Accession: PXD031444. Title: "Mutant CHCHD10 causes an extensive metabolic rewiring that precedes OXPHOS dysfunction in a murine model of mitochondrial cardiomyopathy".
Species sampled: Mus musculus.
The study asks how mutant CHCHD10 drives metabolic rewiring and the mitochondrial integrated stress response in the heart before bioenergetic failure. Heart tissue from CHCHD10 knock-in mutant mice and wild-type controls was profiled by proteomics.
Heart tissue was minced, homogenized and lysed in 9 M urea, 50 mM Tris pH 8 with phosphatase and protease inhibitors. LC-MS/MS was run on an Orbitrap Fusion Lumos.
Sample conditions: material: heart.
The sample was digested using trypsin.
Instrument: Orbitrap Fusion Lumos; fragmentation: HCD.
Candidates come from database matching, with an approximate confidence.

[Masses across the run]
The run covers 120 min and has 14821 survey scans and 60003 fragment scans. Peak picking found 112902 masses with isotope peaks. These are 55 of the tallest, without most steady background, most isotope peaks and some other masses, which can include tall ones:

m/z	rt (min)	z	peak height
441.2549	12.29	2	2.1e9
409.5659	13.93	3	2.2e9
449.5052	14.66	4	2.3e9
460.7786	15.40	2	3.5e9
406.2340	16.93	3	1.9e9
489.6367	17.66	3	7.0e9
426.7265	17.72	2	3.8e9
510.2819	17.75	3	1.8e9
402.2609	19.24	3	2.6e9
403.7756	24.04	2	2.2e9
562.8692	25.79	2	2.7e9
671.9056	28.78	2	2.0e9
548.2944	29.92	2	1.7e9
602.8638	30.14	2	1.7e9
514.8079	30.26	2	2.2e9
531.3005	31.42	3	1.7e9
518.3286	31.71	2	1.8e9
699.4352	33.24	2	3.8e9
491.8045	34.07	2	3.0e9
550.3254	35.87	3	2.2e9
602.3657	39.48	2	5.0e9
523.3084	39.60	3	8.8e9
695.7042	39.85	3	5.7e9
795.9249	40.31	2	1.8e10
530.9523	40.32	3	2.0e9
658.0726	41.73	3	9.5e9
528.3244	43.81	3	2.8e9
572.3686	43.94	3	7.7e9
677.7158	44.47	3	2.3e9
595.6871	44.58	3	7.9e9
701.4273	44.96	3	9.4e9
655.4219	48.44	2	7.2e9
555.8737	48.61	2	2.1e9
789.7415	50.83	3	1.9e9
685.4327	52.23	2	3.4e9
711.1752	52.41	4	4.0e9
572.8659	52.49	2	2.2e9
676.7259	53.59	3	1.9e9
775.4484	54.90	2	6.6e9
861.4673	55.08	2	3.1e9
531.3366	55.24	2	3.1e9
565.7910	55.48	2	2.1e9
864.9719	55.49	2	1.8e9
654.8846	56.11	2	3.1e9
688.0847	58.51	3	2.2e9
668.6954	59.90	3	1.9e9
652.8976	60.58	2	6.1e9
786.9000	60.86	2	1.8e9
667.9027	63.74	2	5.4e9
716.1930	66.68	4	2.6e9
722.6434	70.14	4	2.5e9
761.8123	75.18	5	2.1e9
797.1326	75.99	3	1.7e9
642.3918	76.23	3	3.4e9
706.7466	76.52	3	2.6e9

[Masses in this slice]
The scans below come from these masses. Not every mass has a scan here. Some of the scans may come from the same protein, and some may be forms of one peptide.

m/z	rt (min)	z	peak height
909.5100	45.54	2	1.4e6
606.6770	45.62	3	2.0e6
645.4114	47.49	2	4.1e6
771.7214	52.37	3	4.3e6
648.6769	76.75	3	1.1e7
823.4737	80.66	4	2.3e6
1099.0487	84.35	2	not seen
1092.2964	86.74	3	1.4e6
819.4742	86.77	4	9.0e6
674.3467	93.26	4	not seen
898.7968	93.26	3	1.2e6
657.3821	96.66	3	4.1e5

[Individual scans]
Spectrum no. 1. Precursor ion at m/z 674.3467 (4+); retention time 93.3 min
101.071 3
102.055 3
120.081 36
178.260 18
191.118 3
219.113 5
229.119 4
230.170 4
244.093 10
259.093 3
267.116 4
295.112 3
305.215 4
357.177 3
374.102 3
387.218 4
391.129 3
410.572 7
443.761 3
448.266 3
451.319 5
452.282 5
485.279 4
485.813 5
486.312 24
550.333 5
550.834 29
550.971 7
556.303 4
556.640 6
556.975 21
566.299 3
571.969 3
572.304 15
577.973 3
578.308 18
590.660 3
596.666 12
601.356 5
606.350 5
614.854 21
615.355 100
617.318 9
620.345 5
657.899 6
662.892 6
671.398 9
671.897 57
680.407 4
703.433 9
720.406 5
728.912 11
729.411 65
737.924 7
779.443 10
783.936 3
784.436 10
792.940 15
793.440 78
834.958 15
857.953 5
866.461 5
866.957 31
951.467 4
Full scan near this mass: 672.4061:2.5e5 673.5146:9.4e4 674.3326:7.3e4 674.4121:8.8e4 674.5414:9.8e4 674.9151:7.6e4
Annotated peaks: 951.47 [y7]; 387.22 [b4^2]; 443.76 [b5^2 +L]; 617.32 [b8^2 +TMD]; 485.28 [b6-H2O^2]; 101.07 [Q immonium]; 102.06 [E immonium]; 120.08 [F immonium]; 305.22 [cleaved tag]
Top hit: [TMTpro]-HLM[Oxidation]ALTMDPLQTASVQWFER 60%
From: Adenylosuccinate lyase (Adsl, P54822), if the peptide is right

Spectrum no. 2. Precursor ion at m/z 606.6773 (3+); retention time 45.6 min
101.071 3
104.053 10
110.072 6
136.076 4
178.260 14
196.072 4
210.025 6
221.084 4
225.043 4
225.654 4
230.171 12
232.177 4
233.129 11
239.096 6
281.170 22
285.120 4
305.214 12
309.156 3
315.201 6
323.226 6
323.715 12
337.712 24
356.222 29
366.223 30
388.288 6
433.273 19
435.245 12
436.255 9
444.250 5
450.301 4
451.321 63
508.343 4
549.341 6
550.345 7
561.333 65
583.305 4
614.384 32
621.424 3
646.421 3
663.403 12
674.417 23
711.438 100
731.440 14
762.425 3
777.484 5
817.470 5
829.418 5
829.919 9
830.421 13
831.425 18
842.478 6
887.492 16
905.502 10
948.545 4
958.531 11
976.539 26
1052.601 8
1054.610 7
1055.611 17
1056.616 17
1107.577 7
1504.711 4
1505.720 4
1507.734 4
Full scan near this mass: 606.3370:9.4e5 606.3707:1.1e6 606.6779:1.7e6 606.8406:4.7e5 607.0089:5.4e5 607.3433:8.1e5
Annotated peaks: 451.32 [y1 +K[TMTpro]]; 614.38 [y2 +Y]; 711.44 [y3 +P]; 356.22 [y3^2]; 842.48 [y4 +M]; 433.27 [b1 +[TMTpro]-Q]; 561.33 [b2 +Q]; 674.42 [b3 +I]; 731.44 [b4 +G]; 905.50 [b6 +SS]; 976.54 [b7 +A]; 1107.58 [b8 +M]; 887.49 [b6-H2O]; 958.53 [b7-H2O]; 646.42 [a3]; 948.55 [a7]; 101.07 [Q immonium]; 104.05 [M immonium]; 136.08 [Y immonium]; 305.21 [cleaved tag]
Top hit: [TMTpro]-QQIGSSAMPYK[TMTpro] 99%
From: Adenylosuccinate lyase (Adsl, P54822)

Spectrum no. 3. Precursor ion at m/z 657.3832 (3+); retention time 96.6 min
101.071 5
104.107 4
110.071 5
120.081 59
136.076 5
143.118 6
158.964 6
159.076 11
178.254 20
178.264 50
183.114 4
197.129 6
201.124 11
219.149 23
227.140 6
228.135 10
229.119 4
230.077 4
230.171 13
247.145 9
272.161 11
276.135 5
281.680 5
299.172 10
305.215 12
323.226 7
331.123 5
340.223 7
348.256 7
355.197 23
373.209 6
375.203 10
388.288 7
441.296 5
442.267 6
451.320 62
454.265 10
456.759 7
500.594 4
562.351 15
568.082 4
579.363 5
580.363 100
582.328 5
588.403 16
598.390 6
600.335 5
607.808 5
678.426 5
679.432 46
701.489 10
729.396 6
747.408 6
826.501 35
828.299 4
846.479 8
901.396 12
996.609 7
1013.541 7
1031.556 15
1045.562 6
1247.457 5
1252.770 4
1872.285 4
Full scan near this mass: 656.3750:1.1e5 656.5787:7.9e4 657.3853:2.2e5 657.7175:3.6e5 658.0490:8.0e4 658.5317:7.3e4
Annotated peaks: 451.32 [y1 +K[TMTpro]]; 580.36 [y2 +E]; 679.43 [y3 +V]; 340.22 [y3^2]; 826.50 [y4 +F]; 996.61 [y6 +GI]; 159.08 [b2 +SA]; 272.16 [b3 +L]; 373.21 [b4 +T]; 600.34 [b6 +VQ]; 747.41 [b7 +F]; 846.48 [b8 +V]; 1031.56 [b10 +QG]; 562.35 [y2-H2O]; 281.68 [y2-H2O^2]; 355.20 [b4-H2O]; 454.27 [b5-H2O]; 582.33 [b6-H2O]; 729.40 [b7-H2O]; 1013.54 [b10-H2O]; 183.11 [int(TV-H2O)]; 201.12 [int(TV)]; 219.15 [int(FV-CO)]; 228.14 [int(VQ)]; 229.12 [int(VE)]; 247.15 [int(FV)]; 276.14 [int(QF)]; 299.17 [int(QGI)]; 375.20 [int(VQF)]; 442.27 [int(LTVQ)]; 101.07 [Q immonium]; 120.08 [F immonium]; 305.22 [cleaved tag]
Top hit: SALTVQFVQGIFVEK[TMTpro] 99%
From: Ras-related protein Rap-1b (Rap1b, Q99JI6) (or a close relative)

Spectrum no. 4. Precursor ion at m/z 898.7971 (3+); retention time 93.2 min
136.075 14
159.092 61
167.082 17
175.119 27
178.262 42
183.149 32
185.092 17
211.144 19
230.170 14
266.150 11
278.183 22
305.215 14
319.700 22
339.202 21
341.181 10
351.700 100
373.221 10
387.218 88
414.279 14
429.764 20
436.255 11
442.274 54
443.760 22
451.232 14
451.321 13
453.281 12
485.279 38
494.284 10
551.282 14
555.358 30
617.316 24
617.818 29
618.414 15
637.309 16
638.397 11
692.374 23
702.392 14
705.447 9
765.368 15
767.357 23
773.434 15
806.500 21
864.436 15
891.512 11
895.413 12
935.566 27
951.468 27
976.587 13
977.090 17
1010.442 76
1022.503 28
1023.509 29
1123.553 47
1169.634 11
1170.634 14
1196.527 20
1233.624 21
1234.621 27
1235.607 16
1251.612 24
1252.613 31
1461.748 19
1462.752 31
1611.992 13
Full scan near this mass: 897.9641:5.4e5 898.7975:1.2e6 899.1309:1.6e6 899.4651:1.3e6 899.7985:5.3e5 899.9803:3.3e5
Annotated peaks: 175.12 [y1 +R]; 451.23 [y3 +FE]; 637.31 [y4 +W]; 765.37 [y5 +Q]; 864.44 [y6 +V]; 951.47 [y7 +S]; 1022.50 [y8 +A]; 1123.55 [y9 +T]; 1251.61 [y10 +Q]; 1461.75 [y12 +PL]; 442.27 [b1 +[TMTpro]-H]; 555.36 [b2 +L]; 278.18 [b2^2]; 702.39 [b3 +M[Oxidation]]; 351.70 [b3^2]; 773.43 [b4 +A]; 387.22 [b4^2]; 443.76 [b5^2 +L]; 494.28 [b6^2 +T]; 1233.62 [b8 +MD]; 617.32 [b8^2]; 638.40 [b3-CH4SO]; 485.28 [b6-H2O^2]; 1169.63 [b8-CH4SO]; 414.28 [a1]; 183.15 [int(PL-CO)]; 211.14 [int(PL)]; 339.20 [int(PLQ)]; 159.09 [W immonium]; 305.22 [cleaved tag]; 617.82 [b8^2 isotope]; 1023.51 [y8 isotope]; 1170.63 [b8-CH4SO isotope]; 1234.62 [b8 isotope]; 1252.61 [y10 isotope]; 1462.75 [y12 isotope]
Top hit: [TMTpro]-HLM[Oxidation]ALTMDPLQTASVQWFER 99%
From: Adenylosuccinate lyase (Adsl, P54822)
Probable co-eluting peptide: [TMTpro]-MDTDQDWPSVYPTAAPFK[TMTpro]PSAVPLPVR (4+), giving 551.28 [b2]; 767.36 [b4]; 895.41 [b5]; 935.57 [y9]; 1010.44 [b6]; 1196.53 [b7]; 1611.99 [y12]

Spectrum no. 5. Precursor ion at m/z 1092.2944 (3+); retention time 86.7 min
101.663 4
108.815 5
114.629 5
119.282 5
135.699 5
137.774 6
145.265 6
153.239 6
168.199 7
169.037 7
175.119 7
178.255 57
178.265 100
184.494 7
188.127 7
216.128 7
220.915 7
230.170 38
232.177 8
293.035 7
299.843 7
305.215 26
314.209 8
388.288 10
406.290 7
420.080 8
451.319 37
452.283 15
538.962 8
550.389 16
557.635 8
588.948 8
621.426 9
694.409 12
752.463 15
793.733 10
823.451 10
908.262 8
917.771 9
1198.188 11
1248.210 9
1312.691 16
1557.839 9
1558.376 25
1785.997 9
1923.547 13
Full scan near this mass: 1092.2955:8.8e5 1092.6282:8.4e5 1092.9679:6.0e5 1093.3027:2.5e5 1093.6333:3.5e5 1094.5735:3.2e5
Annotated peaks: 451.32 [y1 +K[TMTpro]]; 550.39 [y2 +V]; 621.43 [y3 +A]; 752.46 [y4 +M]; 1312.69 [y9]; 452.28 [b1 +[TMTpro]-F]; 694.41 [b3 +LE]; 823.45 [b4 +E]; 305.22 [cleaved tag]
Top hit: [TMTpro]-FLEEEVRPLLK[TMTpro]PYGNEMAVK[TMTpro] 90%
From: Adenylosuccinate lyase (Adsl, P54822)

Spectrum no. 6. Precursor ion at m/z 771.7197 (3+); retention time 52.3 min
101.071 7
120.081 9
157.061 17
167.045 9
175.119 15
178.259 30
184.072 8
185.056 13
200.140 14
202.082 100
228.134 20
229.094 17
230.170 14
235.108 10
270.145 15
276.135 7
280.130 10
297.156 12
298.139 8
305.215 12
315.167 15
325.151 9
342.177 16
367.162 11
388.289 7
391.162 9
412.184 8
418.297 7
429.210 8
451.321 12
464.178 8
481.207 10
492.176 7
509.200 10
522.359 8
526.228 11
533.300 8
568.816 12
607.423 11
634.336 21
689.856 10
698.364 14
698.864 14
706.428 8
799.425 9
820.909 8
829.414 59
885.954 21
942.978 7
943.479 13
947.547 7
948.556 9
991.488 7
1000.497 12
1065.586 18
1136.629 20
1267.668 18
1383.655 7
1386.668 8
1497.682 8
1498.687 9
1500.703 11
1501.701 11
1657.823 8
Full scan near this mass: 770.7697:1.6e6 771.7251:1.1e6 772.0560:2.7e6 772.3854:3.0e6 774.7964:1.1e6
Annotated peaks: 175.12 [y1 +R]; 607.42 [y2 +K[TMTpro]]; 1065.59 [y6]; 533.30 [y6^2]; 1136.63 [y7 +A]; 568.82 [y7^2]; 1267.67 [y8 +M]; 634.34 [y8^2]; 698.36 [y9^2 +Q]; 1657.82 [y11 +DF]; 829.41 [y11^2]; 885.95 [y12^2 +I]; 942.98 [y13^2 +N]; 202.08 [b2 +SN]; 315.17 [b3 +L]; 429.21 [b4 +N]; 689.86 [y9-NH3^2]; 991.49 [y14-NH3^2]; 184.07 [b2-H2O]; 185.06 [b2-NH3]; 297.16 [b3-H2O]; 298.14 [b3-NH3]; 412.18 [b4-NH3]; 526.23 [b5-NH3]; 200.14 [int(NL-CO)]; 228.13 [int(NL)]; 229.09 [int(NN)]; 276.14 [int(FQ)]; 342.18 [int(NLN)]; 391.16 [int(DFQ)]; 101.07 [Q immonium]; 120.08 [F immonium]; 305.22 [cleaved tag]; 698.86 [y9^2 isotope]; 943.48 [y13^2 isotope]
Top hit: SNLNNIDFQMAAEEEK[TMTpro]R 99%
From: Adenylosuccinate lyase (Adsl, P54822)

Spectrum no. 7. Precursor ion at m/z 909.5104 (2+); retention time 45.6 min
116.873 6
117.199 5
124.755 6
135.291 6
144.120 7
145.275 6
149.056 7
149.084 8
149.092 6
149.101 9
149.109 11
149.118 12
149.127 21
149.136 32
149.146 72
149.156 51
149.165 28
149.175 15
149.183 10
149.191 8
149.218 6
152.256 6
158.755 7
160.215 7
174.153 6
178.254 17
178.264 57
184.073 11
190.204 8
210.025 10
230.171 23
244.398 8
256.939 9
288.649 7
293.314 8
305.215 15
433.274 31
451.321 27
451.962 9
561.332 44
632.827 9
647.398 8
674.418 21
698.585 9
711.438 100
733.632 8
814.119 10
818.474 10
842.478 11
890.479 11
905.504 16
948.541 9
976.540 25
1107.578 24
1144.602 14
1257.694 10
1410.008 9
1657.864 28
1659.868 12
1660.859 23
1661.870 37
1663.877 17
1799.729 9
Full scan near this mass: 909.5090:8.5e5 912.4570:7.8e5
Same neutral mass as scan 2, at another charge and at about the same time. Recurring here: that scan's b2, b3, b6, b7, b8, y1, y3 and y4.
Annotated peaks: 451.32 [y1 +K[TMTpro]]; 711.44 [y3 +PY]; 842.48 [y4 +M]; 1144.60 [y8]; 1257.69 [y9 +I]; 433.27 [b1 +[TMTpro]-Q]; 561.33 [b2 +Q]; 674.42 [b3 +I]; 818.47 [b5 +GS]; 905.50 [b6 +S]; 976.54 [b7 +A]; 1107.58 [b8 +M]; 948.54 [a7]; 305.22 [cleaved tag]
Top hit: [TMTpro]-QQIGSSAMPYK[TMTpro] 99%
From: Adenylosuccinate lyase (Adsl, P54822)

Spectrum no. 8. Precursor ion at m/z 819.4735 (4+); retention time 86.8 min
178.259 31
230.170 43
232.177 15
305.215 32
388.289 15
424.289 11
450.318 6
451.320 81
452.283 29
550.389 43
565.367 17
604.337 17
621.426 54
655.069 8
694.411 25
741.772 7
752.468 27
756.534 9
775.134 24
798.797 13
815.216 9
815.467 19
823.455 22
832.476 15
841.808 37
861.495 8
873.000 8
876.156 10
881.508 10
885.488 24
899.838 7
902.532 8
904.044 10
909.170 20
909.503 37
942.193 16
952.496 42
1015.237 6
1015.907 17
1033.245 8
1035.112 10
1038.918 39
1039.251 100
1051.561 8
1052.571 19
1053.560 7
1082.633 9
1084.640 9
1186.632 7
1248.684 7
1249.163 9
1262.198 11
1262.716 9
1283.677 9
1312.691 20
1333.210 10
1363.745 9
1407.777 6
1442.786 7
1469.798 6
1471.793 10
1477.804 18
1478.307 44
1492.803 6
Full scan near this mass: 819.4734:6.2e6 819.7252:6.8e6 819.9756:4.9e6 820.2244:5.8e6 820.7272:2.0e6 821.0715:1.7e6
Same neutral mass as scan 5, in a different charge state and at about the same time. Recurring here: scan 5's b1, b3, b4, y1, y2, y3, y4 and y9.
Annotated peaks: 451.32 [y1 +K[TMTpro]]; 550.39 [y2 +V]; 621.43 [y3 +A]; 752.47 [y4 +M]; 881.51 [y5 +E]; 1052.57 [y7 +GN]; 1312.69 [y9 +PY]; 873.00 [y10^2 +K[TMTpro]]; 775.13 [y15^3]; 452.28 [b1 +[TMTpro]-F]; 565.37 [b2 +L]; 694.41 [b3 +E]; 823.46 [b4 +E]; 952.50 [b5 +E]; 1051.56 [b6 +V]; 604.34 [b7^2 +R]; 655.07 [b11^3]; 741.77 [b13^3 +PY]; 798.80 [b15^3 +GN]; 1262.20 [b16^2 +E]; 841.81 [b16^3]; 885.49 [b17^3 +M]; 909.17 [b18^3 +A]; 942.19 [b19^3 +V]; 424.29 [a1]; 815.22 [p-NH3^4]; 756.53 [int(PLLK[TMTpro])]; 305.22 [cleaved tag]; 815.47 [p-NH3^4 isotope]; 909.50 [b18^3 isotope]
Top hit: [TMTpro]-FLEEEVRPLLK[TMTpro]PYGNEMAVK[TMTpro] 99%
From: Adenylosuccinate lyase (Adsl, P54822)

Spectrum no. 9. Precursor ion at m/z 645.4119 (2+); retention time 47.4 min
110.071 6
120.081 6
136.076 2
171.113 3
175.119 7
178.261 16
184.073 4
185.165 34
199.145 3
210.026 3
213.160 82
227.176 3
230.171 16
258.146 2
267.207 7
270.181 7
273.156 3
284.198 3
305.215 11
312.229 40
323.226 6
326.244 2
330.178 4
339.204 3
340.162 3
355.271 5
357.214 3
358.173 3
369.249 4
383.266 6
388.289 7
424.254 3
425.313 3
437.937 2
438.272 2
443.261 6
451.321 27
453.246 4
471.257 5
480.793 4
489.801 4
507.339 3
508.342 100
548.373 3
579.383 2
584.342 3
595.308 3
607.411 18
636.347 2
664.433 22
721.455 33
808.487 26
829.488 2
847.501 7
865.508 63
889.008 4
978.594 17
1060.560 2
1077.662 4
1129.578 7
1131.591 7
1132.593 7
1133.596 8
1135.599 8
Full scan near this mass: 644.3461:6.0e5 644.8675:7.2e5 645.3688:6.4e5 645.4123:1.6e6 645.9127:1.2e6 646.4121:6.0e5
Annotated peaks: 451.32 [y1 +K[TMTpro]]; 508.34 [y2 +G]; 607.41 [y3 +V]; 664.43 [y4 +G]; 721.46 [y5 +G]; 808.49 [y6 +S]; 865.51 [y7 +G]; 978.59 [y8 +L]; 489.80 [y8^2]; 1077.66 [y9 +V]; 213.16 [b2 +LV]; 312.23 [b3 +V]; 425.31 [b4 +L]; 847.50 [y7-H2O]; 424.25 [y7-H2O^2]; 480.79 [y8-H2O^2]; 185.17 [a2]; 171.11 [int(LG)]; 199.15 [int(VV)]; 258.15 [int(LGS)]; 270.18 [int(VLG)]; 357.21 [int(VLGS)]; 369.25 [int(VVLG)]; 305.22 [cleaved tag]
Top hit: LVVLGSGGVGK[TMTpro] 70% or LVVIGSGGVGK[TMTpro] 25%
From: Ras-related protein Rap-1b (Rap1b, Q99JI6) (or a close relative)

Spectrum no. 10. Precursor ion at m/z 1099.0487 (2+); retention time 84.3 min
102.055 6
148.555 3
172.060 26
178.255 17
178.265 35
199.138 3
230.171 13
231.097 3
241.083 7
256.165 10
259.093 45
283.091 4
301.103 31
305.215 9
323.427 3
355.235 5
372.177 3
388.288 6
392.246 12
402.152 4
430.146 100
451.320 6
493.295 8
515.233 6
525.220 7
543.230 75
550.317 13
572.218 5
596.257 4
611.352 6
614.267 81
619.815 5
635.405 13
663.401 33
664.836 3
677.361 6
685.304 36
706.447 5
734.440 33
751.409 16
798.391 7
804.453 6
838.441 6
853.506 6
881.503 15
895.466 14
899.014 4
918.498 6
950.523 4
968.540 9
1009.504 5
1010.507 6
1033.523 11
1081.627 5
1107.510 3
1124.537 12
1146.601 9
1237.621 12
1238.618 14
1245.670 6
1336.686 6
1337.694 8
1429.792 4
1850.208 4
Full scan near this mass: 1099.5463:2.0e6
Annotated peaks: none made
Top hit: not identified

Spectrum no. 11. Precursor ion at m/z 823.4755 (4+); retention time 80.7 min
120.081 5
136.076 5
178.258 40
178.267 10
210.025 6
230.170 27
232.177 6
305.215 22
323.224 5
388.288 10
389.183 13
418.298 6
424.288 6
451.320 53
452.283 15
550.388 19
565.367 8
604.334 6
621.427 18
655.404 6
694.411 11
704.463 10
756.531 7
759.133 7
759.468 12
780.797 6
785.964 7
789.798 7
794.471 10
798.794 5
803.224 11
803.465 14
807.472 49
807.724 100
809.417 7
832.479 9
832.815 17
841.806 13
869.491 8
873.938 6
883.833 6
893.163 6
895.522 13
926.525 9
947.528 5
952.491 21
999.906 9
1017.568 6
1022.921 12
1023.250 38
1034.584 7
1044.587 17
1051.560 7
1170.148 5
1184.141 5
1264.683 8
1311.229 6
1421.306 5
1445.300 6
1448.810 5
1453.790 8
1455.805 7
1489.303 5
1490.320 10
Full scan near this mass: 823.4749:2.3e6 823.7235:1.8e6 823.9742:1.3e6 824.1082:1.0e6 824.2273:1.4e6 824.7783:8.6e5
Against scan 8, the neutral mass is about 16.01 Da heavier. Shared peaks include scan 8's b5, b6, b7^2, b15^3, b16^3, y1, y2 and y3. Moved by the same mass, divided by the ion's charge: that scan's b19^3 to 947.53.
Annotated peaks: 451.32 [y1 +K[TMTpro]]; 550.39 [y2 +V]; 621.43 [y3 +A]; 452.28 [b1 +[TMTpro]-F]; 565.37 [b2 +L]; 694.41 [b3 +E]; 952.49 [b5 +EE]; 1051.56 [b6 +V]; 604.33 [b7^2 +R]; 798.79 [b15^3]; 841.81 [b16^3 +E]; 947.53 [b19^3 +M[Oxidation]AV]; 704.46 [y4-CH4SO]; 1264.68 [y9-CH4SO]; 424.29 [a1]; 807.47 [p-CH4SO^4]; 756.53 [int(PLLK[TMTpro])]; 120.08 [F immonium]; 136.08 [Y immonium]; 305.22 [cleaved tag]; 807.72 [p-CH4SO^4 isotope]
Top hit: [TMTpro]-FLEEEVRPLLK[TMTpro]PYGNEM[Oxidation]AVK[TMTpro] 99%
From: Adenylosuccinate lyase (Adsl, P54822)

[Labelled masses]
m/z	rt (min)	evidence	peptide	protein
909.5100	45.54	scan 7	[TMTpro]-QQIGSSAMPYK[TMTpro]	Adsl
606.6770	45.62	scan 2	[TMTpro]-QQIGSSAMPYK[TMTpro]	Adsl
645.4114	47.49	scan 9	LVVLGSGGVGK[TMTpro] (I or L uncertain)	Rap1b (or a close relative)
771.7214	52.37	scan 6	SNLNNIDFQMAAEEEK[TMTpro]R	Adsl
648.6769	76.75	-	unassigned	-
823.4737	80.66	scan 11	[TMTpro]-FLEEEVRPLLK[TMTpro]PYGNEM[Oxidation]AVK[TMTpro]	Adsl
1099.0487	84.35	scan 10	unassigned	-
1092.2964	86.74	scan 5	[TMTpro]-FLEEEVRPLLK[TMTpro]PYGNEMAVK[TMTpro]	Adsl
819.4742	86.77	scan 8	[TMTpro]-FLEEEVRPLLK[TMTpro]PYGNEMAVK[TMTpro]	Adsl
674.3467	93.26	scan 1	[TMTpro]-HLM[Oxidation]ALTMDPLQTASVQWFER (uncertain)	Adsl, if the peptide is right
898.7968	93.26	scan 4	[TMTpro]-HLM[Oxidation]ALTMDPLQTASVQWFER	Adsl
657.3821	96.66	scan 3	SALTVQFVQGIFVEK[TMTpro]	Rap1b (or a close relative)

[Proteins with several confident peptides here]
- Scans 2, 4, 5, 6, 7, 8 and 11: 4 peptides of Adenylosuccinate lyase (Adsl, P54822). These scans cover residues 67-83, 285-295, 310-329 and 460-479 of its 484 residues. Scan 1 may belong here too.
- Scans 3 and 9: 2 peptides of Ras-related protein Rap-1b (Rap1b, Q99JI6). These scans cover residues 6-31 of its 184 residues. Each could also come from a close relative.